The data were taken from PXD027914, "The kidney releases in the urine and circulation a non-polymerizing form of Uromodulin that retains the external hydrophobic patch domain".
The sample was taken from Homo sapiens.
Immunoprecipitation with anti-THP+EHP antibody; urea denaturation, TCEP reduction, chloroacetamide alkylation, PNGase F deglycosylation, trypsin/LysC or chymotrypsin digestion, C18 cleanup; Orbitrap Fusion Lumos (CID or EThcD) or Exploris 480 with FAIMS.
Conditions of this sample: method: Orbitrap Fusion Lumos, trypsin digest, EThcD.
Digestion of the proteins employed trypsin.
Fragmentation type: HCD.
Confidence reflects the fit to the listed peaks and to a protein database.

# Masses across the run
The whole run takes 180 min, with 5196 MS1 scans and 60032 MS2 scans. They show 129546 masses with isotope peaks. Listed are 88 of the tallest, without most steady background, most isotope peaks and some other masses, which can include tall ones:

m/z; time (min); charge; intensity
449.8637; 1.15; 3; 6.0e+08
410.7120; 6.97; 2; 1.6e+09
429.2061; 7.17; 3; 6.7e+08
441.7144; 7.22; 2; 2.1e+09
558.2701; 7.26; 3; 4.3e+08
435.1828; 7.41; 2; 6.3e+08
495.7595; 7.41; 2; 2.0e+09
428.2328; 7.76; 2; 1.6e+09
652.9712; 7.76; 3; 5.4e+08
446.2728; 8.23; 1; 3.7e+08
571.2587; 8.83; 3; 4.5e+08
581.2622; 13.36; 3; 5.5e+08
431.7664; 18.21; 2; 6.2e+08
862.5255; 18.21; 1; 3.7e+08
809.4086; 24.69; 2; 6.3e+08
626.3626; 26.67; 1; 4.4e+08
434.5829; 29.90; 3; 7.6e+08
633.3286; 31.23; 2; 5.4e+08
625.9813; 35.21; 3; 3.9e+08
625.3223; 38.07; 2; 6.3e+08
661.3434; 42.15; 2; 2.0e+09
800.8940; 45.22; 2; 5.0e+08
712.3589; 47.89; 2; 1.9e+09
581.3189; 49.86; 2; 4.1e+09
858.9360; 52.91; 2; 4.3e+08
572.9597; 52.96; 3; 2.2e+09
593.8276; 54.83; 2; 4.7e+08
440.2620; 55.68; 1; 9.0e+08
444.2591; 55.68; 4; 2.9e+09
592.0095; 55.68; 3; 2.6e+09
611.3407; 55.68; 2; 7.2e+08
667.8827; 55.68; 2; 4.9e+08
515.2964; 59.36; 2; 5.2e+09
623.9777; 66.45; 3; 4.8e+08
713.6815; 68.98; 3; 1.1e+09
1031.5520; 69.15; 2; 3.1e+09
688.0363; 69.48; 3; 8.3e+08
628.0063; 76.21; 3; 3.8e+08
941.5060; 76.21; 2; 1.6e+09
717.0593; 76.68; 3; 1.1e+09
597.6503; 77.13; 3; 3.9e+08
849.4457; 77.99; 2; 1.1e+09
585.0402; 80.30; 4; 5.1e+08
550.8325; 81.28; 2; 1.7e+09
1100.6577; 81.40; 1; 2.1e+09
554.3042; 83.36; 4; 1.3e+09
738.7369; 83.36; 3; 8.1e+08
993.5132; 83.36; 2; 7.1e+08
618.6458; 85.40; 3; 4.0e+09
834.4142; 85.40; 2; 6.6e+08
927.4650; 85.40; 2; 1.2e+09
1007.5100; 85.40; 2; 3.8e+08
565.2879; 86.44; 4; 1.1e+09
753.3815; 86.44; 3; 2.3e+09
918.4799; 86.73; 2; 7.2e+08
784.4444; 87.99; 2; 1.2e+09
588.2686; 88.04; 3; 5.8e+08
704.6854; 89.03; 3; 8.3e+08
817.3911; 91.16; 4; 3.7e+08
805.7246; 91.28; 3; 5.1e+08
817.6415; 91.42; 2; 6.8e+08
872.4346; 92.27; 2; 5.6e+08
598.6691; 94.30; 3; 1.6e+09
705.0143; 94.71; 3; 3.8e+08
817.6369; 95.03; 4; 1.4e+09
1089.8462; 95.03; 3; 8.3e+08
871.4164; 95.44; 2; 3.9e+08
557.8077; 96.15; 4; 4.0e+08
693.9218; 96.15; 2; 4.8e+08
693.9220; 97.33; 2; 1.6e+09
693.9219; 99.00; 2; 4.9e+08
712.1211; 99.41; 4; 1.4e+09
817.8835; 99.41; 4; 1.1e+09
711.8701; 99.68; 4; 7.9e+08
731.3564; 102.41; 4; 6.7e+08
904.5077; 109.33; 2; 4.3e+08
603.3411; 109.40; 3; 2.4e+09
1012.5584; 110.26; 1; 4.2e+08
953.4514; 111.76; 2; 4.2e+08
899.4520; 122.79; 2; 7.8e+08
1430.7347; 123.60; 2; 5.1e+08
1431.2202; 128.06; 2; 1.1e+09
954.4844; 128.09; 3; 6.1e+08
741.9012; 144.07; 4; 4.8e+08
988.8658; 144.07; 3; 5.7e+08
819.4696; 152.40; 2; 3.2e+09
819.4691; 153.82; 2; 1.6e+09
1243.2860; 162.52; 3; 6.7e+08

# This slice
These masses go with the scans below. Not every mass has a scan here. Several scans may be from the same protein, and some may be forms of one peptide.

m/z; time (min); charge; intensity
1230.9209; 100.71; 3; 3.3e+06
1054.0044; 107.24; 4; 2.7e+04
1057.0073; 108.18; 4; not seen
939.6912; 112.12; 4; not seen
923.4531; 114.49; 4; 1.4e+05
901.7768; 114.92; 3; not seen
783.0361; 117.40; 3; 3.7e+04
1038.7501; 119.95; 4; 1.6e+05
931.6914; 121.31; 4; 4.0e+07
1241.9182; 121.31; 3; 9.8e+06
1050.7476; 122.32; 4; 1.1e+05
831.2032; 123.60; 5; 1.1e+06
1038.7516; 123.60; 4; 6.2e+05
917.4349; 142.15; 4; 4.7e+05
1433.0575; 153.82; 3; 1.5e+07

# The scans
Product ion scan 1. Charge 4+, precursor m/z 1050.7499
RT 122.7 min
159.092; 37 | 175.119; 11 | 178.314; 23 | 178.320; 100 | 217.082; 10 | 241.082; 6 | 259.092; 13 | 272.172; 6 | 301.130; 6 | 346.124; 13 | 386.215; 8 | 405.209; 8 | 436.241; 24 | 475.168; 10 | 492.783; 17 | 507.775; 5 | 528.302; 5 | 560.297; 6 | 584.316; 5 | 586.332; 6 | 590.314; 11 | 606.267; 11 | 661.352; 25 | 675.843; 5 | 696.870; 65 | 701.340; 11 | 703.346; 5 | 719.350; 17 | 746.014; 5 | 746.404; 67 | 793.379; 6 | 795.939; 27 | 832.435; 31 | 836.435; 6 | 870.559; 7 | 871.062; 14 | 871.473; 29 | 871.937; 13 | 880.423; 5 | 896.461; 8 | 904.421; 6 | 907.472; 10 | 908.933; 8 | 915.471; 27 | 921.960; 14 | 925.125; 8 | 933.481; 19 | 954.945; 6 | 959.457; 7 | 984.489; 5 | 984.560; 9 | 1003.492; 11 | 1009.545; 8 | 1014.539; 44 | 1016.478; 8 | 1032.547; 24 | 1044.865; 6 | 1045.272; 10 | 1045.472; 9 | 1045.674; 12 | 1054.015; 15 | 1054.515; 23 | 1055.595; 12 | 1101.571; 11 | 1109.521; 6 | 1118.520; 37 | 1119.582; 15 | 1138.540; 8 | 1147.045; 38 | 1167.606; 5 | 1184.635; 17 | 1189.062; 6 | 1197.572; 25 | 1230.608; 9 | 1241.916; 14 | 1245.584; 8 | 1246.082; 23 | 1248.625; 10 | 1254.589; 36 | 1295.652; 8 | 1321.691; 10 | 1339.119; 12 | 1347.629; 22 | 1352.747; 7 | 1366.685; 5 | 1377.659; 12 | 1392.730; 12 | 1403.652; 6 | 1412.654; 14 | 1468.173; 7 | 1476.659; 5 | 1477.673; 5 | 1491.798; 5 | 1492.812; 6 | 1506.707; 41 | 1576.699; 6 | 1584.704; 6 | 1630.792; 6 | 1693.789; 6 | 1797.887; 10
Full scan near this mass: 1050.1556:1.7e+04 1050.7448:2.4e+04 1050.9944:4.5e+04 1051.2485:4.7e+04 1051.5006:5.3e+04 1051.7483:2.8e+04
Match: YFAHSILTVSEEEWNTGETYTC[Trioxidation]VVAHEALPNRVTER
Reliability: very likely
Source protein: Immunoglobulin heavy constant mu (IGHM, P01871)
What each peak is: y1 at 175.119 | y3 at 405.209 | y7 at 871.473 | y7 2+ at 436.241 | y8 at 984.560 | y8 2+ at 492.783 | y9 at 1055.595 | y9 2+ at 528.302 | y10 at 1184.635 | y11 at 1321.691 | y11 2+ at 661.352 | y12 at 1392.730 | y12 2+ at 696.870 | y13 at 1491.798 | y13 2+ at 746.404 | y14 2+ at 795.939 | y16 2+ at 921.960 | y17 2+ at 1003.492 | y18 2+ at 1054.015 | y20 2+ at 1147.045 | y21 2+ at 1197.572 | y22 2+ at 1254.589 | y23 2+ at 1347.629 | y27 2+ at 1584.704 | b5 at 606.267 | b6 at 719.350 | b7 at 832.435 | b8 at 933.481 | b9 at 1032.547 | b10 at 1119.582 | b10 2+ at 560.297 | b11 at 1248.625 | b12 at 1377.659 | b13 at 1506.707 | y10-NH3 at 1167.606 | y19-H2O 2+ at 1109.521 | y20-NH3 2+ at 1138.540 | y21-NH3 2+ at 1189.062 | y22-H2O 2+ at 1245.584 | y22-NH3 2+ at 1246.082 | y23-NH3 2+ at 1339.119 | y24-NH3 2+ at 1403.652 | y25-NH3 2+ at 1468.173 | b6-H2O at 701.340 | b8-H2O at 915.471 | b9-H2O at 1014.539 | b9-H2O 2+ at 507.775 | b10-H2O at 1101.571 | b11-H2O at 1230.608 | internal-SE at 217.082 | internal-EE-H2O at 241.082 | internal-EE at 259.092 | internal-WN at 301.130 | internal-SEE at 346.124 | internal-SEEE at 475.168 | Imm-W at 159.092 | y18 2+ 13C at 1054.515 | y13 13C at 1492.812

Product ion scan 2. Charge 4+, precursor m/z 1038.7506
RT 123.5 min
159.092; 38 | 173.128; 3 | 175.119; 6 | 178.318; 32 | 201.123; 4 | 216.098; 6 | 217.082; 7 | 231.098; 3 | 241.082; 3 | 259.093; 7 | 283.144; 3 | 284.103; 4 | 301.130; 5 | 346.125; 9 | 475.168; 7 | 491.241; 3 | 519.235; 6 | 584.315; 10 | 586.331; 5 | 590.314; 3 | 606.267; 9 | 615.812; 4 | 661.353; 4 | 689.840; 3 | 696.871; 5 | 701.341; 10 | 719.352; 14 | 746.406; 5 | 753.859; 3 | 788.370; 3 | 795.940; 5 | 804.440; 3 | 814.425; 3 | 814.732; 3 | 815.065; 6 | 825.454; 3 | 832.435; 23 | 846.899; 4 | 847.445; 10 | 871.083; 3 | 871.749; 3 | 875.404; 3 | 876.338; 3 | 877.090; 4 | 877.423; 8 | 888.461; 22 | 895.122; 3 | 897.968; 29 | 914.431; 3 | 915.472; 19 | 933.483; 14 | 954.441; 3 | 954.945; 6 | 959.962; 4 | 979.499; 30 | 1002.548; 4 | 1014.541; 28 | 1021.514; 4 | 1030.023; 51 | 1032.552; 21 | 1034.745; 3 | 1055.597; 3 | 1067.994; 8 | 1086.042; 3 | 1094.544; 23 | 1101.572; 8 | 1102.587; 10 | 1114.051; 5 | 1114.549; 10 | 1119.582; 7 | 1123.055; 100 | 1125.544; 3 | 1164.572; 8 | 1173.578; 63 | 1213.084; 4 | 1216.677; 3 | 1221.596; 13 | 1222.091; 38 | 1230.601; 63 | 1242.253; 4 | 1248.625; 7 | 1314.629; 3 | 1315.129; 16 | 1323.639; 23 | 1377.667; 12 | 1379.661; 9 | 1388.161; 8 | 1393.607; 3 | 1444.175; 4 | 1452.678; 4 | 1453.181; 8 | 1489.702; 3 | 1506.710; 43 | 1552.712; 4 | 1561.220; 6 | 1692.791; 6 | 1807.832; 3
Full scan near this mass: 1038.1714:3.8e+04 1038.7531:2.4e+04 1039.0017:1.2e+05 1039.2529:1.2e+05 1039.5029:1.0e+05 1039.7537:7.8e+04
Relative to scan 1, this peptide measures about 48.00 Da lighter. Recurring here: that scan's b12, b13, y1, y9, y11 2+, y12 2+, y13 2+ and y14 2+. Shifted by that mass, divided by the ion's charge: scan 1's y16 2+ to 897.968, y17 2+ to 979.499, y18 2+ to 1030.023, y20 2+ to 1123.055, y21 2+ to 1173.578.
Match: YFAHSILTVSEEEWNTGETYTCVVAHEALPNRVTER
Reliability: near certain
Source protein: Immunoglobulin heavy constant mu (IGHM, P01871)
What each peak is: y1 at 175.119 | y9 at 1055.597 | y11 2+ at 661.353 | y12 2+ at 696.871 | y13 2+ at 746.406 | y14 2+ at 795.940 | y15 2+ at 847.445 | y16 2+ at 897.968 | y17 2+ at 979.499 | y18 2+ at 1030.023 | y19 2+ at 1094.544 | y20 2+ at 1123.055 | y21 2+ at 1173.578 | y22 2+ at 1230.601 | y23 2+ at 1323.639 | y24 2+ at 1388.161 | y25 2+ at 1452.678 | b4 at 519.235 | b5 at 606.267 | b6 at 719.352 | b7 at 832.435 | b8 at 933.483 | b9 at 1032.552 | b10 at 1119.582 | b11 at 1248.625 | b12 at 1377.667 | b13 at 1506.710 | b13 2+ at 753.859 | b14 at 1692.791 | b14 2+ at 846.899 | b16 2+ at 954.441 | y10-NH3 2+ at 584.315 | y18-NH3 2+ at 1021.514 | y20-H2O 2+ at 1114.051 | y20-NH3 2+ at 1114.549 | y21-H2O 2+ at 1164.572 | y22-H2O 2+ at 1221.596 | y22-NH3 2+ at 1222.091 | y23-H2O 2+ at 1314.629 | y23-NH3 2+ at 1315.129 | y24-NH3 2+ at 1379.661 | y25-NH3 2+ at 1444.175 | b6-H2O at 701.341 | b7-H2O at 814.425 | b8-H2O at 915.472 | b9-H2O at 1014.541 | b10-H2O at 1101.572 | b11-H2O 2+ at 615.812 | a2 at 283.144 | a4 at 491.241 | a7 at 804.440 | internal-SI-CO at 173.128 | internal-SI at 201.123 | internal-NT at 216.098 | internal-SE at 217.082 | internal-ET at 231.098 | internal-EE-H2O at 241.082 | internal-EE at 259.093 | internal-WN at 301.130 | internal-SEE at 346.125 | internal-SEEE at 475.168 | Imm-W at 159.092 | b16 2+ 13C at 954.945 | y25 2+ 13C at 1453.181

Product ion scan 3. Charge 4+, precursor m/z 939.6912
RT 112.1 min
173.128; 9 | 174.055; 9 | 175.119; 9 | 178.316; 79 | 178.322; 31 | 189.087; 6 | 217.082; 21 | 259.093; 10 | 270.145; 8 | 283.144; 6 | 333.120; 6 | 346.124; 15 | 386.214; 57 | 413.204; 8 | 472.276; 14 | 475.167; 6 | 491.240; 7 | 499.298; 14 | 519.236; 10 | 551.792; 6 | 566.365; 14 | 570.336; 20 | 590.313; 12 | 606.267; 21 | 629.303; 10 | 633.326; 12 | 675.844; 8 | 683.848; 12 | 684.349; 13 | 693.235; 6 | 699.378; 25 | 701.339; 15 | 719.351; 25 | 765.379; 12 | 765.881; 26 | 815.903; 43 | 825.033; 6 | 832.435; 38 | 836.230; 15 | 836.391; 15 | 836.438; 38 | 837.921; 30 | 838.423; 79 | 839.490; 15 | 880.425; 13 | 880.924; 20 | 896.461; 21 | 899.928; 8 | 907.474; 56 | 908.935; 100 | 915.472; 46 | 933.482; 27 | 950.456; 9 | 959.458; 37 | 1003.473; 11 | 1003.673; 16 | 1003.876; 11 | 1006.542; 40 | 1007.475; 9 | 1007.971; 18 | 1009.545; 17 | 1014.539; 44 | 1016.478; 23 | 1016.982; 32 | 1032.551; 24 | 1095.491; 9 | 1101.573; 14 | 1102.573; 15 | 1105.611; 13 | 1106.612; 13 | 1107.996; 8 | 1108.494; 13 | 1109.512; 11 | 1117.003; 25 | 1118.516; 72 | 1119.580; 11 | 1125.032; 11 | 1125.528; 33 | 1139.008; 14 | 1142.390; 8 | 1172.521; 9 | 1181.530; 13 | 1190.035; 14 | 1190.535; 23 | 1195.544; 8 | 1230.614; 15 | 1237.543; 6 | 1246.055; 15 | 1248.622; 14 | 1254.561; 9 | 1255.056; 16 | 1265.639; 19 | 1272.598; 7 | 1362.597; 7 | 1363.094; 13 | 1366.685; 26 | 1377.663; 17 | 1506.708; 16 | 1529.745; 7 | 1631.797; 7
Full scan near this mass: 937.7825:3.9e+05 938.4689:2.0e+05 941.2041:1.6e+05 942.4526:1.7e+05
Against scan 2, this peptide measures about 396.24 Da lighter. Recurring here: that scan's b7, b8, b9, b10, b11, b12, b13 and y1. Moved by the same mass, divided by the ion's charge: scan 2's y24 2+ to 1190.035 (y20 2+ here), y25 2+ to 1254.561 (y21 2+ here).
Match: YFAHSILTVSEEEW[Dioxidation]NTGETYTC[Carbamidomethyl]VVAHEALPNR
Reliability: very likely
Source protein: Immunoglobulin heavy constant mu (IGHM, P01871)
What each peak is: y1 at 175.119 | y3 at 386.214 | y4 at 499.298 | y5 at 570.336 | y6 at 699.378 | y7 at 836.438 | y8 at 907.474 | y9 at 1006.542 | y10 at 1105.611 | y11 at 1265.639 | y11 2+ at 633.326 | y12 at 1366.685 | y12 2+ at 683.848 | y13 at 1529.745 | y13 2+ at 765.379 | y14 2+ at 815.903 | y15 2+ at 880.425 | y16 2+ at 908.935 | y17 2+ at 959.458 | y18 2+ at 1016.478 | y20 2+ at 1190.035 | y21 2+ at 1254.561 | y23 2+ at 1362.597 | b4 at 519.236 | b5 at 606.267 | b6 at 719.351 | b7 at 832.435 | b8 at 933.482 | b9 at 1032.551 | b10 at 1119.580 | b11 at 1248.622 | b12 at 1377.663 | b13 at 1506.708 | b21 2+ at 1246.055 | y16-H2O 2+ at 899.928 | y17-H2O 2+ at 950.456 | y18-H2O 2+ at 1007.475 | y18-NH3 2+ at 1007.971 | y19-NH3 2+ at 1117.003 | y20-NH3 2+ at 1181.530 | b6-H2O at 701.339 | b8-H2O at 915.472 | b9-H2O at 1014.539 | b10-H2O at 1101.573 | b11-H2O at 1230.614 | b21-NH3 2+ at 1237.543 | a2 at 283.144 | a4 at 491.240 | internal-SE-CO at 189.087 | internal-SE at 217.082 | internal-EE at 259.093 | internal-W[Dioxidation]N at 333.120 | internal-SEE at 346.124 | internal-SEEE at 475.167 | y12 2+ 13C at 684.349 | y15 2+ 13C at 880.924 | y18 2+ 13C at 1016.982 | b10-H2O 13C at 1102.573 | y10 13C at 1106.612 | y20 2+ 13C at 1190.535 | y21 2+ 13C at 1255.056 | y23 2+ 13C at 1363.094

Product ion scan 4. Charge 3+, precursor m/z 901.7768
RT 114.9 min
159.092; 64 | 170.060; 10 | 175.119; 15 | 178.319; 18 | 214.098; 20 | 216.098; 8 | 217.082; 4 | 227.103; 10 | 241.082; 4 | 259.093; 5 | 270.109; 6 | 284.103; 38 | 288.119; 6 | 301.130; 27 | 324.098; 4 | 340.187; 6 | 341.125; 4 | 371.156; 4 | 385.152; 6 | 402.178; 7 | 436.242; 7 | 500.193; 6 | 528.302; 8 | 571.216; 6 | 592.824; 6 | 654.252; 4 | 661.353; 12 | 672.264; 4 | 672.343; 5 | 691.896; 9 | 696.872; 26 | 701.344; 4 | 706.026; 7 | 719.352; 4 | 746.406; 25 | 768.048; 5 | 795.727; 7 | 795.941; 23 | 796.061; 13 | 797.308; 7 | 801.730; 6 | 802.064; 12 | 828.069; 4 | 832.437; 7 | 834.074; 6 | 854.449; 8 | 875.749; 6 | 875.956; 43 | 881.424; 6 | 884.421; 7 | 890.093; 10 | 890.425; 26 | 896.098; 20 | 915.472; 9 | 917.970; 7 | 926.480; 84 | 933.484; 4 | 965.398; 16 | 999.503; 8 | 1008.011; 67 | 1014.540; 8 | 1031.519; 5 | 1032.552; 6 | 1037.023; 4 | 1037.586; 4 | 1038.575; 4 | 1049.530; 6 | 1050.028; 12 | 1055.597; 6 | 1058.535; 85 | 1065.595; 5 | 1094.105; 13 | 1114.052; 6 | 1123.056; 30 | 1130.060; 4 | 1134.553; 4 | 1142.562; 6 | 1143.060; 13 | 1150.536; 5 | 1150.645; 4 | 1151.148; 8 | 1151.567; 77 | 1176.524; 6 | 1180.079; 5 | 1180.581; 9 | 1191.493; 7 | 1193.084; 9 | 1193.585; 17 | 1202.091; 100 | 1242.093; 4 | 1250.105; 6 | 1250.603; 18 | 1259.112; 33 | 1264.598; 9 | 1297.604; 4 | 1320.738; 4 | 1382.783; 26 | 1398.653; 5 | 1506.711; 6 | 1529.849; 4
Relative to scan 2, the neutral mass is about 1448.66 Da lighter. Recurring here: scan 2's y1, y9, y11 2+, y12 2+, y13 2+ and y14 2+.
Match: WNTGETYTC[Carbamidomethyl]VVAHEALPNRVTER
Reliability: very likely
Source protein: Immunoglobulin heavy constant mu (IGHM, P01871)
What each peak is: y1 at 175.119 | y7 2+ at 436.242 | y9 at 1055.597 | y9 2+ at 528.302 | y10 2+ at 592.824 | y11 2+ at 661.353 | y12 2+ at 696.872 | y13 2+ at 746.406 | y14 2+ at 795.941 | y15 2+ at 875.956 | y16 2+ at 926.480 | y17 2+ at 1008.011 | y18 2+ at 1058.535 | y19 2+ at 1123.056 | y20 2+ at 1151.567 | y20 3+ at 768.048 | y21 2+ at 1202.091 | y21 3+ at 801.730 | y22 2+ at 1259.112 | b2 at 301.130 | b3 at 402.178 | y7-NH3 at 854.449 | y9-H2O at 1037.586 | y9-NH3 at 1038.575 | y16-NH3 2+ at 917.970 | y17-NH3 2+ at 999.503 | y18-H2O 2+ at 1049.530 | y18-NH3 2+ at 1050.028 | y19-H2O 2+ at 1114.052 | y20-H2O 2+ at 1142.562 | y20-NH3 2+ at 1143.060 | y21-H2O 2+ at 1193.084 | y21-NH3 2+ at 1193.585 | y22-H2O 2+ at 1250.105 | y22-NH3 2+ at 1250.603 | b2-NH3 at 284.103 | b3-NH3 at 385.152 | b5-NH3 at 571.216 | b6-NH3 at 672.264 | precursor-NH3 3+ at 896.098 | internal-NT at 216.098 | internal-TGE-H2O at 270.109 | internal-TGE at 288.119 | Imm-W at 159.092 | y21 3+ 13C at 802.064

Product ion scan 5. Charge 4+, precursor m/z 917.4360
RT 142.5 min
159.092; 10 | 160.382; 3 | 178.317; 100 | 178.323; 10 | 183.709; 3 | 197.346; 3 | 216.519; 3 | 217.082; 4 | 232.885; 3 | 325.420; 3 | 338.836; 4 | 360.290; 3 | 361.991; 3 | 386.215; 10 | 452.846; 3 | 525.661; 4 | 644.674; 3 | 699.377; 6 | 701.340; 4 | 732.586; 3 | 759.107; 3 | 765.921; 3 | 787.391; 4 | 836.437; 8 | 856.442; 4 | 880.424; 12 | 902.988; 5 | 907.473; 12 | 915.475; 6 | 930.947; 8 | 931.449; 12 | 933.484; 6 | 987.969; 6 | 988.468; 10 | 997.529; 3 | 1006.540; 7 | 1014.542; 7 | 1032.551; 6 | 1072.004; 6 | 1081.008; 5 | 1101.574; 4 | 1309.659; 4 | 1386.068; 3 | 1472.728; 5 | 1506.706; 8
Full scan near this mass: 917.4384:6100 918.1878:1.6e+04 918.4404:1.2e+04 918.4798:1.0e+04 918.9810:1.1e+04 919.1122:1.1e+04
Compared with scan 3, the neutral mass is about 89.02 Da lighter. The peaks in common include scan 3's b8, b9, b13, y3, y6, y7, y8 and y9.
Match: YFAHSILTVSEEEWNTGETYTCVVAHEALPNR
Reliability: very likely
Source protein: Immunoglobulin heavy constant mu (IGHM, P01871)
What each peak is: y3 at 386.215 | y6 at 699.377 | y7 at 836.437 | y8 at 907.473 | y9 at 1006.540 | y12 at 1309.659 | y13 at 1472.728 | y14 2+ at 787.391 | y16 2+ at 880.424 | y17 2+ at 930.947 | y18 2+ at 987.969 | y19 2+ at 1081.008 | b8 at 933.484 | b9 at 1032.551 | b13 at 1506.706 | y19-H2O 2+ at 1072.004 | b6-H2O at 701.340 | b8-H2O at 915.475 | b9-H2O at 1014.542 | b10-H2O at 1101.574 | internal-SE at 217.082 | Imm-W at 159.092 | y17 2+ 13C at 931.449 | y18 2+ 13C at 988.468

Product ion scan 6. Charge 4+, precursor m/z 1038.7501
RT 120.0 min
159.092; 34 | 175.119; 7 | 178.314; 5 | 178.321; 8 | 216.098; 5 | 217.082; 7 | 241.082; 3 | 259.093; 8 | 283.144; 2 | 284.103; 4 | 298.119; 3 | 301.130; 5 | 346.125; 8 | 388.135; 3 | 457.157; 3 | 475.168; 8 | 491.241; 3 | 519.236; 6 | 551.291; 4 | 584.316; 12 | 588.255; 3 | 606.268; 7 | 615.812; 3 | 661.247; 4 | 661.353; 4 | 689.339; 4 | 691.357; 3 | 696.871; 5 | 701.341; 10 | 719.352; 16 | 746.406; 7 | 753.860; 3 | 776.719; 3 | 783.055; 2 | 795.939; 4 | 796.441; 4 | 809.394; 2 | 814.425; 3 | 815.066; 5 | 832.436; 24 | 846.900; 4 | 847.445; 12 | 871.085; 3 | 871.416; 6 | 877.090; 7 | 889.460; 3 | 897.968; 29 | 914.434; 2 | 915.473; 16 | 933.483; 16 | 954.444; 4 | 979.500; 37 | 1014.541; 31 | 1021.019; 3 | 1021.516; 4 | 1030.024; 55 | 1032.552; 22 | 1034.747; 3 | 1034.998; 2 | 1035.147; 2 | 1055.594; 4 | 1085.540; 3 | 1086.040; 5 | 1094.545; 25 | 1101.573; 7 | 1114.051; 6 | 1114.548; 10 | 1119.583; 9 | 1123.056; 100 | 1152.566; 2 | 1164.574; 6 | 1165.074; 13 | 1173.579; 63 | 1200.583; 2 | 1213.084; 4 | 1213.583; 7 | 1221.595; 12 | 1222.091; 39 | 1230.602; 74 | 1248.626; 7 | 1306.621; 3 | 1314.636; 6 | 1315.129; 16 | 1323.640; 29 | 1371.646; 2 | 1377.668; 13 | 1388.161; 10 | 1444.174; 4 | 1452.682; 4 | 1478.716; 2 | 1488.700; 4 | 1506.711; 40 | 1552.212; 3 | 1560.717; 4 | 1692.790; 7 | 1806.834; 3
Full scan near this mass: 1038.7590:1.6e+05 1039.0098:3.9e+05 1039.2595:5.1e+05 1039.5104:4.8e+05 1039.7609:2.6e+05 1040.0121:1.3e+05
Same precursor as scan 2, but 4 min earlier. Shared peaks include scan 2's y18 2+, y19 2+, y20 2+, y21 2+, y22 2+, y23 2+, y24 2+ and y25 2+.
Match: YFAHSILTVSEEEWNTGETYTCVVAHEALPNRVTER
Reliability: near certain
Source protein: Immunoglobulin heavy constant mu (IGHM, P01871)
What each peak is: y1 at 175.119 | y9 at 1055.594 | y11 2+ at 661.353 | y12 2+ at 696.871 | y13 2+ at 746.406 | y14 2+ at 795.939 | y15 2+ at 847.445 | y16 2+ at 897.968 | y17 2+ at 979.500 | y18 2+ at 1030.024 | y19 2+ at 1094.545 | y20 2+ at 1123.056 | y21 2+ at 1173.579 | y22 2+ at 1230.602 | y23 2+ at 1323.640 | y24 2+ at 1388.161 | y25 2+ at 1452.682 | y27 2+ at 1560.717 | b4 at 519.236 | b5 at 606.268 | b6 at 719.352 | b7 at 832.436 | b8 at 933.483 | b9 at 1032.552 | b10 at 1119.583 | b11 at 1248.626 | b12 at 1377.668 | b12 2+ at 689.339 | b13 at 1506.711 | b13 2+ at 753.860 | b14 at 1692.790 | b14 2+ at 846.900 | b15 at 1806.834 | b16 2+ at 954.444 | y10-NH3 2+ at 584.316 | y16-NH3 2+ at 889.460 | y18-H2O 2+ at 1021.019 | y18-NH3 2+ at 1021.516 | y19-H2O 2+ at 1085.540 | y19-NH3 2+ at 1086.040 | y20-H2O 2+ at 1114.051 | y20-NH3 2+ at 1114.548 | y21-H2O 2+ at 1164.574 | y21-NH3 2+ at 1165.074 | y22-H2O 2+ at 1221.595 | y22-NH3 2+ at 1222.091 | y23-H2O 2+ at 1314.636 | y23-NH3 2+ at 1315.129 | y25-NH3 2+ at 1444.174 | y27-NH3 2+ at 1552.212 | b5-H2O at 588.255 | b6-H2O at 701.341 | b7-H2O at 814.425 | b8-H2O at 915.473 | b9-H2O at 1014.541 | b10-H2O at 1101.573 | b10-H2O 2+ at 551.291 | b11-H2O 2+ at 615.812 | b13-H2O at 1488.700 | a2 at 283.144 | a4 at 491.241 | a6 at 691.357 | a13 at 1478.716 | internal-NT at 216.098 | internal-SE at 217.082 | internal-EE-H2O at 241.082 | internal-EE at 259.093 | internal-WN at 301.130 | internal-SEE at 346.125 | internal-EEE at 388.135 | internal-SEEE at 475.168 | Imm-W at 159.092 | y14 2+ 13C at 796.441

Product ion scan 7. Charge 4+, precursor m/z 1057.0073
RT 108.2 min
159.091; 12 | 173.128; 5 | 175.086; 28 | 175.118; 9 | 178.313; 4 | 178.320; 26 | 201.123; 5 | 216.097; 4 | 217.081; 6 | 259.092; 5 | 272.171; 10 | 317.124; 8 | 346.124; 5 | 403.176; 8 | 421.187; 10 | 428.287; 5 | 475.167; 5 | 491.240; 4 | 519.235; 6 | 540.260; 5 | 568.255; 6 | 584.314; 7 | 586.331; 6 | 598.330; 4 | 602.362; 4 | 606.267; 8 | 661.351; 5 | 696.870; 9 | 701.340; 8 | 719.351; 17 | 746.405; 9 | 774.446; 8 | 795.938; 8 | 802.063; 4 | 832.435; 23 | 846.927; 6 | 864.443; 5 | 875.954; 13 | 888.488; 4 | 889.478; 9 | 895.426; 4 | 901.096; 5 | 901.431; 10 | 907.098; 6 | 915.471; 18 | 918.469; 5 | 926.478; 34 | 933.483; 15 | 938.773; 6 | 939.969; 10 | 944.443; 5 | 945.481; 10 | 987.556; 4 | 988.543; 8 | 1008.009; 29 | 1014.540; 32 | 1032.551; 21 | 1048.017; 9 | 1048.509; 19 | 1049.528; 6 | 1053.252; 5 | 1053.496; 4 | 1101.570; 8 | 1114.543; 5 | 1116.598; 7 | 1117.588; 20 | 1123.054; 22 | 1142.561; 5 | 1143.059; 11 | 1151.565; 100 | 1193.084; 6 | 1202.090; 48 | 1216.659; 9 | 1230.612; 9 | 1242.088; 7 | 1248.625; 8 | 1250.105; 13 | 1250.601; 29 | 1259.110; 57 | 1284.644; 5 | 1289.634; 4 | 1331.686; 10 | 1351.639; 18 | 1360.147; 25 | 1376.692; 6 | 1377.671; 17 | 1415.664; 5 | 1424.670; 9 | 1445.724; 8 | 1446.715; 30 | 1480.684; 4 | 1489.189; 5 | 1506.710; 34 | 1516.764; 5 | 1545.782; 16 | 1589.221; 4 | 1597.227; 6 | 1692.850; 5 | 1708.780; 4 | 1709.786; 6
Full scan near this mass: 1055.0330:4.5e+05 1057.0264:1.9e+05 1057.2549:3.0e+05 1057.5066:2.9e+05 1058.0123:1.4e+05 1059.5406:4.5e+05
Compared with scan 2, the neutral mass is about 73.03 Da heavier. The peaks in common include scan 2's b11, b12, b13, y1, y11 2+, y12 2+, y13 2+ and y14 2+. Moved by the same mass, divided by the ion's charge: that scan's y23 2+ to 1360.147, y24 2+ to 1424.670, y25 2+ to 1489.189.
Match: YFAHSILTVSEEEW[Oxidation]NTGETYTC[Carbamidomethyl]VVAHEALPNRVTER
Reliability: very likely
Source protein: Immunoglobulin heavy constant mu (IGHM, P01871)
What each peak is: y1 at 175.118 | y11 2+ at 661.351 | y12 2+ at 696.870 | y13 2+ at 746.405 | y14 2+ at 795.938 | y15 2+ at 875.954 | y16 2+ at 926.478 | y17 2+ at 1008.009 | y19 2+ at 1123.054 | y20 2+ at 1151.565 | y21 2+ at 1202.090 | y22 2+ at 1259.110 | y23 2+ at 1360.147 | y23 3+ at 907.098 | y24 2+ at 1424.670 | y25 2+ at 1489.189 | y27 2+ at 1597.227 | b4 at 519.235 | b5 at 606.267 | b6 at 719.351 | b7 at 832.435 | b8 at 933.483 | b9 at 1032.551 | b11 at 1248.625 | b12 at 1377.671 | b13 at 1506.710 | b14 at 1708.780 | y18-H2O 2+ at 1049.528 | y19-NH3 2+ at 1114.543 | y20-H2O 2+ at 1142.561 | y20-NH3 2+ at 1143.059 | y21-H2O 2+ at 1193.084 | y22-H2O 2+ at 1250.105 | y22-NH3 2+ at 1250.601 | y23-NH3 2+ at 1351.639 | y24-H2O 2+ at 1415.664 | y25-NH3 2+ at 1480.684 | b6-H2O at 701.340 | b8-H2O at 915.471 | b9-H2O at 1014.540 | b10-H2O at 1101.570 | b11-H2O at 1230.612 | a4 at 491.240 | internal-SI-CO at 173.128 | internal-SI at 201.123 | internal-NT at 216.097 | internal-SE at 217.081 | internal-EE at 259.092 | internal-W[Oxidation]N at 317.124 | internal-SEE at 346.124 | internal-SEEE at 475.167 | Imm-W at 159.091 | b14 13C at 1709.786

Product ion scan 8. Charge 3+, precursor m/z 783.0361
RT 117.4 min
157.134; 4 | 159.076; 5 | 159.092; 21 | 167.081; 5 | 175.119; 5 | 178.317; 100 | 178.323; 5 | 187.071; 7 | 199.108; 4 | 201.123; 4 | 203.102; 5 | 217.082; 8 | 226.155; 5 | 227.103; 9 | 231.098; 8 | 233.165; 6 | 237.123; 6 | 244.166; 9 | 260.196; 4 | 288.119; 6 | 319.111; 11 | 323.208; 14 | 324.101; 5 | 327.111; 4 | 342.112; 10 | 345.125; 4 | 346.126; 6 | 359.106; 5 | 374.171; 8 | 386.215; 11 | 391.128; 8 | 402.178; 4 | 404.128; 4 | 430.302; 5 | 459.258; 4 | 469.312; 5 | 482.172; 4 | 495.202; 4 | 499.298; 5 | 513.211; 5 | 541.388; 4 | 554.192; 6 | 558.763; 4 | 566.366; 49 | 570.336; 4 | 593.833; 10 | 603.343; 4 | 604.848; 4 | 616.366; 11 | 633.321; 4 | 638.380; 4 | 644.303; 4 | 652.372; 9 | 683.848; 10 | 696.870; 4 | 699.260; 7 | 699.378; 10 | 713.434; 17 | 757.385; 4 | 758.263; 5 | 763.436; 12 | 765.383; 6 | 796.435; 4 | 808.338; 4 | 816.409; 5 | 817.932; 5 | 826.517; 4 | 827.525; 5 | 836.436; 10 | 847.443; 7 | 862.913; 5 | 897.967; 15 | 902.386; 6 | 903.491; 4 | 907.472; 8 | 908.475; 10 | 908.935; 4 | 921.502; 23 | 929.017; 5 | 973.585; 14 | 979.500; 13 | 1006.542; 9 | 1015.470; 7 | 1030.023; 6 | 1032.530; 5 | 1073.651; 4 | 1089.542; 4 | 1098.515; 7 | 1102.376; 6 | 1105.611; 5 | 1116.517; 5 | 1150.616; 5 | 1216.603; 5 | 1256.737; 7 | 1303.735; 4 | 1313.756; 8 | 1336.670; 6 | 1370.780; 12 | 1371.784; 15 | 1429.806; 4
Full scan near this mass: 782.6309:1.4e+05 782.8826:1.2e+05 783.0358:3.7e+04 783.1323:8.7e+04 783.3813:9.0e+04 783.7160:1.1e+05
Against scan 5, the neutral mass is about 1319.63 Da lighter. Shared peaks include that scan's y3, y6, y7, y8 and y9.
Match: EWNTGETYTC[Carbamidomethyl]VVAHEALPNR
Reliability: very likely
Source protein: Immunoglobulin heavy constant mu (IGHM, P01871)
What each peak is: y1 at 175.119 | y3 at 386.215 | y4 at 499.298 | y5 at 570.336 | y6 at 699.378 | y7 at 836.436 | y8 at 907.472 | y9 at 1006.542 | y10 at 1105.611 | y11 2+ at 633.321 | y12 2+ at 683.848 | y13 2+ at 765.383 | y16 2+ at 908.935 | b4-H2O at 513.211 | a3 at 402.178 | Imm-W at 159.092 | y8 13C at 908.475

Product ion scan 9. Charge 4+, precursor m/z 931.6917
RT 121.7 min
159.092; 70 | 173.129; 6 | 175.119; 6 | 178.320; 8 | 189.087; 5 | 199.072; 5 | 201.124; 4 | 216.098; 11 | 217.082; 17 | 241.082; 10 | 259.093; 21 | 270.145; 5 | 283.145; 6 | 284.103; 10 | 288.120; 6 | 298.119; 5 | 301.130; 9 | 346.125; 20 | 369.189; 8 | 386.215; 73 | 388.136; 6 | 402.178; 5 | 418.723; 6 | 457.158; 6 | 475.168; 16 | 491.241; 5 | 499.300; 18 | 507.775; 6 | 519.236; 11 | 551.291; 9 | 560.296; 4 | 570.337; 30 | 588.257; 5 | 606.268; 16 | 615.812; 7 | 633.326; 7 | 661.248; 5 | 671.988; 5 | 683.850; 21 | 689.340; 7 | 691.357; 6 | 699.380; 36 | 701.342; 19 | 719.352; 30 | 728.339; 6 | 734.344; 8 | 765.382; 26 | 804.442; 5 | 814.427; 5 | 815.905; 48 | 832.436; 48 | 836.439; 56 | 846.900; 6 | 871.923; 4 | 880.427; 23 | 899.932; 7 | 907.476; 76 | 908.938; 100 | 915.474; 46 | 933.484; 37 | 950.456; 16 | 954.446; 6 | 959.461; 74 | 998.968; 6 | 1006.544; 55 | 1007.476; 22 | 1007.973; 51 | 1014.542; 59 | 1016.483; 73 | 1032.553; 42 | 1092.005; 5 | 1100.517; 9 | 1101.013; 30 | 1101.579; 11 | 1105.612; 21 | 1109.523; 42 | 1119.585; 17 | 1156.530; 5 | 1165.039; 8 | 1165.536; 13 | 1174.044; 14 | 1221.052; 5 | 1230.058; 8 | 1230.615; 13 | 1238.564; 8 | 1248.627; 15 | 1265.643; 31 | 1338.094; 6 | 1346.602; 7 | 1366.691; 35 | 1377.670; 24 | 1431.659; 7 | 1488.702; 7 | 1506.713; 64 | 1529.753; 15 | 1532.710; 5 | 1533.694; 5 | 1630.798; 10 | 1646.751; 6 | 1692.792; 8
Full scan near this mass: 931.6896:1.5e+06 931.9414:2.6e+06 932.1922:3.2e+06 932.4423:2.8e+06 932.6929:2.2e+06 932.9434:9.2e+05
Relative to scan 5, this peptide measures about 57.02 Da heavier. Recurring here: that scan's b8, b9, b13, y3, y6, y7, y8 and y9. Shifted by that mass, divided by the ion's charge: scan 5's y12 to 1366.691, y13 to 1529.753, y14 2+ to 815.905, y16 2+ to 908.938, y17 2+ to 959.461.
Match: YFAHSILTVSEEEWNTGETYTC[Carbamidomethyl]VVAHEALPNR
Reliability: near certain
Source protein: Immunoglobulin heavy constant mu (IGHM, P01871)
What each peak is: y1 at 175.119 | y3 at 386.215 | y4 at 499.300 | y5 at 570.337 | y6 at 699.380 | y7 at 836.439 | y7 2+ at 418.723 | y8 at 907.476 | y9 at 1006.544 | y10 at 1105.612 | y11 at 1265.643 | y11 2+ at 633.326 | y12 at 1366.691 | y12 2+ at 683.850 | y13 at 1529.753 | y13 2+ at 765.382 | y14 at 1630.798 | y14 2+ at 815.905 | y15 2+ at 880.427 | y16 2+ at 908.938 | y17 2+ at 959.461 | y18 2+ at 1016.483 | y19 2+ at 1109.523 | y20 2+ at 1174.044 | y21 2+ at 1238.564 | y23 2+ at 1346.602 | b4 at 519.236 | b5 at 606.268 | b6 at 719.352 | b7 at 832.436 | b8 at 933.484 | b9 at 1032.553 | b10 at 1119.585 | b10 2+ at 560.296 | b11 at 1248.627 | b12 at 1377.670 | b12 2+ at 689.340 | b13 at 1506.713 | b14 at 1692.792 | b14 2+ at 846.900 | b16 2+ at 954.446 | b21 2+ at 1230.058 | y3-NH3 at 369.189 | y16-H2O 2+ at 899.932 | y17-H2O 2+ at 950.456 | y18-H2O 2+ at 1007.476 | y18-NH3 2+ at 1007.973 | y19-H2O 2+ at 1100.517 | y19-NH3 2+ at 1101.013 | y20-H2O 2+ at 1165.039 | y20-NH3 2+ at 1165.536 | y23-NH3 2+ at 1338.094 | b5-H2O at 588.257 | b6-H2O at 701.342 | b7-H2O at 814.427 | b8-H2O at 915.474 | b9-H2O at 1014.542 | b9-H2O 2+ at 507.775 | b10-H2O at 1101.579 | b10-H2O 2+ at 551.291 | b11-H2O at 1230.615 | b11-H2O 2+ at 615.812 | b13-H2O at 1488.702 | b21-H2O 2+ at 1221.052 | a2 at 283.145 | a4 at 491.241 | a6 at 691.357 | a7 at 804.442 | internal-SI-CO at 173.129 | internal-SE-CO at 189.087 | internal-SE-H2O at 199.072 | internal-SI at 201.124 | internal-NT at 216.098 | internal-SE at 217.082 | internal-EE-H2O at 241.082 | internal-EE at 259.093 | internal-TGE at 288.120 | internal-WN at 301.130 | internal-SEE at 346.125 | internal-EEE at 388.136 | internal-WNT at 402.178 | internal-SEEE at 475.168 | Imm-W at 159.092

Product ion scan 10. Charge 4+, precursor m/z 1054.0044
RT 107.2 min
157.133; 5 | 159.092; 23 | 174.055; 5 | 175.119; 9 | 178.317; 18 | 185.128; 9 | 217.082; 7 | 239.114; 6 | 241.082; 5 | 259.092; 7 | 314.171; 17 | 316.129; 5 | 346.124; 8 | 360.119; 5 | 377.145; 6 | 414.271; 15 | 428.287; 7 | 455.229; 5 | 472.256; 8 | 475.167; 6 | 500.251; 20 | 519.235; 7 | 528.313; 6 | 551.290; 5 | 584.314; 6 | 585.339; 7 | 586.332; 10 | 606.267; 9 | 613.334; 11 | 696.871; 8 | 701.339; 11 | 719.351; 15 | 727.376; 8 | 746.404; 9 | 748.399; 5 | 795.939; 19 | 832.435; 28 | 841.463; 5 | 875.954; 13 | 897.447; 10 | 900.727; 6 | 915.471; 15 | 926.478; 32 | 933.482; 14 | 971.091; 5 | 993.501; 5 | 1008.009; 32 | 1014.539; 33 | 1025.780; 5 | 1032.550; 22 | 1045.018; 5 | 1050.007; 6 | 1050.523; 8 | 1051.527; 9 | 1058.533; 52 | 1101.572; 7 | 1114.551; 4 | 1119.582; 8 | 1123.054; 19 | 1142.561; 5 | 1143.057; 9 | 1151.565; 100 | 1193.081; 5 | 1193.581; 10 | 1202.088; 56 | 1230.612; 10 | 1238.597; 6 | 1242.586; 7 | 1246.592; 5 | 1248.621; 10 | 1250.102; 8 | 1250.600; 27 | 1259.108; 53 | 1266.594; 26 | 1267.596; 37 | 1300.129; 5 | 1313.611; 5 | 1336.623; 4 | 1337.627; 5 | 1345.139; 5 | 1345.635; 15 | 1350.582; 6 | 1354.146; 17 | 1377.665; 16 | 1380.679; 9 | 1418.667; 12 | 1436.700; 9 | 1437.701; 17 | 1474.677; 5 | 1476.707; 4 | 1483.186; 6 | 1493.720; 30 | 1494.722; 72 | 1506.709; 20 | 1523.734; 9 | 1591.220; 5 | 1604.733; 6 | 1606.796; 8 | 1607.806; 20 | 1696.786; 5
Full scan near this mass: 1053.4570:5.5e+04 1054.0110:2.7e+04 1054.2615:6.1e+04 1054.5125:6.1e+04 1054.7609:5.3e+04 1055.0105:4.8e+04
Against scan 2, this peptide measures about 61.02 Da heavier. Recurring here: that scan's b10, b11, b12, b13, y1, y12 2+, y13 2+ and y14 2+. Moved by the same mass, divided by the ion's charge: scan 2's y23 2+ to 1354.146, y24 2+ to 1418.667, y25 2+ to 1483.186.
Match: YFAHSILTVSEEEW[Trp->Kynurenin]NTGETYTC[Carbamidomethyl]VVAHEALPNRVTER
Reliability: very likely
Source protein: Immunoglobulin heavy constant mu (IGHM, P01871)
What each peak is: y1 at 175.119 | y12 2+ at 696.871 | y13 2+ at 746.404 | y14 2+ at 795.939 | y15 2+ at 875.954 | y16 2+ at 926.478 | y17 2+ at 1008.009 | y18 2+ at 1058.533 | y19 2+ at 1123.054 | y20 2+ at 1151.565 | y21 2+ at 1202.088 | y22 2+ at 1259.108 | y23 2+ at 1354.146 | y24 2+ at 1418.667 | y25 2+ at 1483.186 | y27 2+ at 1591.220 | b4 at 519.235 | b5 at 606.267 | b6 at 719.351 | b7 at 832.435 | b8 at 933.482 | b9 at 1032.550 | b10 at 1119.582 | b11 at 1248.621 | b12 at 1377.665 | b13 at 1506.709 | b14 at 1696.786 | y19-NH3 2+ at 1114.551 | y20-H2O 2+ at 1142.561 | y20-NH3 2+ at 1143.057 | y21-H2O 2+ at 1193.081 | y21-NH3 2+ at 1193.581 | y22-H2O 2+ at 1250.102 | y22-NH3 2+ at 1250.600 | y23-H2O 2+ at 1345.139 | y23-NH3 2+ at 1345.635 | y25-NH3 2+ at 1474.677 | b6-H2O at 701.339 | b8-H2O at 915.471 | b9-H2O at 1014.539 | b10-H2O at 1101.572 | b10-H2O 2+ at 551.290 | b11-H2O at 1230.612 | internal-AL-CO at 157.133 | internal-AL at 185.128 | internal-SE at 217.082 | internal-EE-H2O at 241.082 | internal-EE at 259.092 | internal-EAL at 314.171 | internal-SEE at 346.124 | internal-SEEE at 475.167 | Imm-W at 159.092

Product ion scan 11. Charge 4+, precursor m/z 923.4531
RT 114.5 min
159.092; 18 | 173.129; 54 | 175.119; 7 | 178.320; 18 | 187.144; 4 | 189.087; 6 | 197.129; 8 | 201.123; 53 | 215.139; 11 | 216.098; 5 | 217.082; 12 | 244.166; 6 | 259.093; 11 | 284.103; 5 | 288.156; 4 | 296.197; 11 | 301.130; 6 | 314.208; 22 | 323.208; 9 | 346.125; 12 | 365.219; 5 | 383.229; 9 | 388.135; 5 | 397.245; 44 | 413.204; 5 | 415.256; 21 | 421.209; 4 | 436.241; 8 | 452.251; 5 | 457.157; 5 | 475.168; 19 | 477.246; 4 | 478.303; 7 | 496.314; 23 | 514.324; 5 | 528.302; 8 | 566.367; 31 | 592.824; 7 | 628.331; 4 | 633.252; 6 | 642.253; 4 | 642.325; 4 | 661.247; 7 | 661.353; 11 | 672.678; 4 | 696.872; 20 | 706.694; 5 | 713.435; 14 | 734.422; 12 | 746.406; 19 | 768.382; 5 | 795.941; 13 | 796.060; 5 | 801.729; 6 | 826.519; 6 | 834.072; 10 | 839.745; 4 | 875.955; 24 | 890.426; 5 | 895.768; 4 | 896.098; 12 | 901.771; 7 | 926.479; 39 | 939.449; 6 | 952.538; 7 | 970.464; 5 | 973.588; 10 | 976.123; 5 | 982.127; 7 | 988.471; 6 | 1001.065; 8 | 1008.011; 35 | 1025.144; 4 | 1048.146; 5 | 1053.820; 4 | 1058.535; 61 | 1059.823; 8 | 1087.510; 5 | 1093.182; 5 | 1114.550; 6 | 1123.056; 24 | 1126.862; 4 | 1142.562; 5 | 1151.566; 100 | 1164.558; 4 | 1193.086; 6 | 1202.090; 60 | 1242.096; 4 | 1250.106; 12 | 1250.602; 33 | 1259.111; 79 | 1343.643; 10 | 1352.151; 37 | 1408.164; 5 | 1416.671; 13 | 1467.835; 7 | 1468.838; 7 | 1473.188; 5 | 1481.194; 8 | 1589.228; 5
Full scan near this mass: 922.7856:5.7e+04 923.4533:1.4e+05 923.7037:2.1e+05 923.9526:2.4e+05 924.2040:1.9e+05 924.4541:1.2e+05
Compared with scan 6, the neutral mass is about 461.19 Da lighter. Recurring here: that scan's y1, y11 2+, y12 2+, y13 2+ and y14 2+.
Match: SILTVSEEEWNTGETYTC[Carbamidomethyl]VVAHEALPNRVTER
Reliability: near certain
Source protein: Immunoglobulin heavy constant mu (IGHM, P01871)
What each peak is: y1 at 175.119 | y7 2+ at 436.241 | y9 2+ at 528.302 | y10 2+ at 592.824 | y11 2+ at 661.353 | y12 2+ at 696.872 | y13 2+ at 746.406 | y14 2+ at 795.941 | y15 2+ at 875.955 | y16 2+ at 926.479 | y17 2+ at 1008.011 | y18 2+ at 1058.535 | y19 2+ at 1123.056 | y20 2+ at 1151.566 | y21 2+ at 1202.090 | y21 3+ at 801.729 | y22 2+ at 1259.111 | y22 3+ at 839.745 | y23 2+ at 1352.151 | y23 3+ at 901.771 | y24 2+ at 1416.671 | y25 2+ at 1481.194 | y27 2+ at 1589.228 | y27 3+ at 1059.823 | b2 at 201.123 | b3 at 314.208 | b4 at 415.256 | b5 at 514.324 | y19-NH3 2+ at 1114.550 | y20-H2O 2+ at 1142.562 | y21-H2O 2+ at 1193.086 | y22-H2O 2+ at 1250.106 | y22-NH3 2+ at 1250.602 | y23-NH3 2+ at 1343.643 | y24-NH3 2+ at 1408.164 | b3-H2O at 296.197 | b4-H2O at 397.245 | b5-H2O at 496.314 | a2 at 173.129 | internal-LT-CO at 187.144 | internal-SE-CO at 189.087 | internal-LT-H2O at 197.129 | internal-LT at 215.139 | internal-NT at 216.098 | internal-SE at 217.082 | internal-EE at 259.093 | internal-TVS at 288.156 | internal-WN at 301.130 | internal-SEE at 346.125 | internal-EEE at 388.135 | internal-SEEE at 475.168 | Imm-W at 159.092

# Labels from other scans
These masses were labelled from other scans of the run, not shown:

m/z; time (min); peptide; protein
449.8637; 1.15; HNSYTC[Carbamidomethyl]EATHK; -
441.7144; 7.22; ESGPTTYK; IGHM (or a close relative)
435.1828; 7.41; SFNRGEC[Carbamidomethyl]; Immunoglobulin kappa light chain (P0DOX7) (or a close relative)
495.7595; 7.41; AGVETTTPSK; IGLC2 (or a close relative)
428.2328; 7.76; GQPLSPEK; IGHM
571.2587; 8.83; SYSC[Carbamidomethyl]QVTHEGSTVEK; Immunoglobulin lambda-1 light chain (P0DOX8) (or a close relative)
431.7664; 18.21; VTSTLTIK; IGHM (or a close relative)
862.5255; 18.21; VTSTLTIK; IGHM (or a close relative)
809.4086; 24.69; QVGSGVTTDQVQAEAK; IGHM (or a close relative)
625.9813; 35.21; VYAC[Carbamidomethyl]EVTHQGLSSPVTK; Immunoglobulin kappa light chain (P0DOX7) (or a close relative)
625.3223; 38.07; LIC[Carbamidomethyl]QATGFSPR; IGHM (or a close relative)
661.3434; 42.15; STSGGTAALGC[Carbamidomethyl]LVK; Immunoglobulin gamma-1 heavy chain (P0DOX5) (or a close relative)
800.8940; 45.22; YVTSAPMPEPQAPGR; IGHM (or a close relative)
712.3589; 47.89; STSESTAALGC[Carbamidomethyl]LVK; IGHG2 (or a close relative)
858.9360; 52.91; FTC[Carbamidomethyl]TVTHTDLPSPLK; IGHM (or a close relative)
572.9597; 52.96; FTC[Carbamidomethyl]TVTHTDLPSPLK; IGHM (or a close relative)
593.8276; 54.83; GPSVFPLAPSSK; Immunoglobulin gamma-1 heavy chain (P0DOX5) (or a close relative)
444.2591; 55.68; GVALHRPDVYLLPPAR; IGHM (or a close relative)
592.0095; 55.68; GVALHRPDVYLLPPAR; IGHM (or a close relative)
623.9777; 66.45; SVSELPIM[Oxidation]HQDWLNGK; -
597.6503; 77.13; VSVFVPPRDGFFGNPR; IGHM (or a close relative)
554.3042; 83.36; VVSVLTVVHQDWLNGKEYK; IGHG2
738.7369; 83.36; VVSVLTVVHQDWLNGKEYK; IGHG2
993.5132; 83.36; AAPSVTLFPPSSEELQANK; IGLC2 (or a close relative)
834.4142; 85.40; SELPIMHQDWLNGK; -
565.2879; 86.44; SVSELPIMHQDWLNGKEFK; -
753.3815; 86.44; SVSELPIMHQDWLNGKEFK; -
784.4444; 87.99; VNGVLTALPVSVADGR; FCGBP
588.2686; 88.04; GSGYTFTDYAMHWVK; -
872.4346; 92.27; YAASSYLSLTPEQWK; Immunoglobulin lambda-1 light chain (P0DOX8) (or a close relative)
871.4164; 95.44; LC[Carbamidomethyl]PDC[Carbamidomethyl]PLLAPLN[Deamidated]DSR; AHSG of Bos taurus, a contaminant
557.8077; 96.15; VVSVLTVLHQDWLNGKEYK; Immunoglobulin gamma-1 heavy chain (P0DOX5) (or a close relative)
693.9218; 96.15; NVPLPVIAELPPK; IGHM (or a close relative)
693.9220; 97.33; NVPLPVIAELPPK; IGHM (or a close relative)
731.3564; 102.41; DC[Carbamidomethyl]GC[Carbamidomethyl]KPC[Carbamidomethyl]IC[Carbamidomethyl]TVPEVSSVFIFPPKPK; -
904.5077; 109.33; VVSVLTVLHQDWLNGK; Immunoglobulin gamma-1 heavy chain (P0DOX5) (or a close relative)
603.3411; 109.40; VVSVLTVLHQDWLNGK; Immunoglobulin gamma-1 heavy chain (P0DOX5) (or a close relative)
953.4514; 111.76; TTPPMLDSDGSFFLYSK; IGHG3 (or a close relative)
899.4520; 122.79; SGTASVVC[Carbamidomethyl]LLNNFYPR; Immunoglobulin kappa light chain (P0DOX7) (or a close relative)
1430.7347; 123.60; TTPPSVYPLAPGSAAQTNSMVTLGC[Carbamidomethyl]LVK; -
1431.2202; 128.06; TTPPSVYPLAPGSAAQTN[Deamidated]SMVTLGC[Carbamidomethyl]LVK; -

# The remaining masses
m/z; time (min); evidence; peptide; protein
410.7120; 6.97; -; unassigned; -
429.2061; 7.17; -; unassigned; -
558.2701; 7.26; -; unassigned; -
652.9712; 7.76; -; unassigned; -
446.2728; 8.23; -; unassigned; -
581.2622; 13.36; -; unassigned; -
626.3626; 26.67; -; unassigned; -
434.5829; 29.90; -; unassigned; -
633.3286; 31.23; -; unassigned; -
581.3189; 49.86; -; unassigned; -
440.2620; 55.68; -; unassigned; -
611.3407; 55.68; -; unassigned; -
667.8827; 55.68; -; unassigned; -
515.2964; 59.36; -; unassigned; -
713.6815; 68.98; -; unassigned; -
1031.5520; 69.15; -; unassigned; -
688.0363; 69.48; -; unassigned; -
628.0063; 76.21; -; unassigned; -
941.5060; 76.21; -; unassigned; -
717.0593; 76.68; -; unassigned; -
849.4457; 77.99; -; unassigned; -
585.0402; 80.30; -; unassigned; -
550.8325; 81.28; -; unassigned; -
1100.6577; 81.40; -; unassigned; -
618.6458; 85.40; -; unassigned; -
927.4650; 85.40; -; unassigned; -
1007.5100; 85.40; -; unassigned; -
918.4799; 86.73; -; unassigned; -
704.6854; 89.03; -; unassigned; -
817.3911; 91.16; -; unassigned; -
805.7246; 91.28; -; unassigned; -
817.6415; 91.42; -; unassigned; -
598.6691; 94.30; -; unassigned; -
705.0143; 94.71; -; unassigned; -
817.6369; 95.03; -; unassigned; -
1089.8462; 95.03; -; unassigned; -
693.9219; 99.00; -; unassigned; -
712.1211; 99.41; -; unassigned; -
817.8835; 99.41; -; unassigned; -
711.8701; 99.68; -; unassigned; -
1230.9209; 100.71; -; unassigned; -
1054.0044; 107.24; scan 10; YFAHSILTVSEEEW[Trp->Kynurenin]NTGETYTC[Carbamidomethyl]VVAHEALPNRVTER; IGHM
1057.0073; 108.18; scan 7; YFAHSILTVSEEEW[Oxidation]NTGETYTC[Carbamidomethyl]VVAHEALPNRVTER; IGHM
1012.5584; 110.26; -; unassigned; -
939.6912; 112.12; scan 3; YFAHSILTVSEEEW[Dioxidation]NTGETYTC[Carbamidomethyl]VVAHEALPNR; IGHM
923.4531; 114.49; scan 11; SILTVSEEEWNTGETYTC[Carbamidomethyl]VVAHEALPNRVTER; IGHM
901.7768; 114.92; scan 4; WNTGETYTC[Carbamidomethyl]VVAHEALPNRVTER; IGHM
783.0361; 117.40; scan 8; EWNTGETYTC[Carbamidomethyl]VVAHEALPNR; IGHM
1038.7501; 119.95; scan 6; YFAHSILTVSEEEWNTGETYTCVVAHEALPNRVTER; IGHM
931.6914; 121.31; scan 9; YFAHSILTVSEEEWNTGETYTC[Carbamidomethyl]VVAHEALPNR; IGHM
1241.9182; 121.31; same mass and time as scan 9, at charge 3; YFAHSILTVSEEEWNTGETYTC[Carbamidomethyl]VVAHEALPNR; IGHM
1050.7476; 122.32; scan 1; YFAHSILTVSEEEWNTGETYTC[Trioxidation]VVAHEALPNRVTER; IGHM
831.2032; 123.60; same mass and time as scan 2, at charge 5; YFAHSILTVSEEEWNTGETYTCVVAHEALPNRVTER; IGHM
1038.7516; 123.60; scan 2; YFAHSILTVSEEEWNTGETYTCVVAHEALPNRVTER; IGHM
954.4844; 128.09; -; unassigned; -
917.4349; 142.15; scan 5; YFAHSILTVSEEEWNTGETYTCVVAHEALPNR; IGHM
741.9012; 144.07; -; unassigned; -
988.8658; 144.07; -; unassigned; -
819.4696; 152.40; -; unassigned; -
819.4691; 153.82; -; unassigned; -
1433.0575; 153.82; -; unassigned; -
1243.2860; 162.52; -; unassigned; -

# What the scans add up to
- Scans 1, 2, 3, 4, 5, 6, 7, 8, 9, 10 and 11: 5 peptides of Immunoglobulin heavy constant mu (IGHM, P01871). These scans cover residues 392-427 of its 474 residues.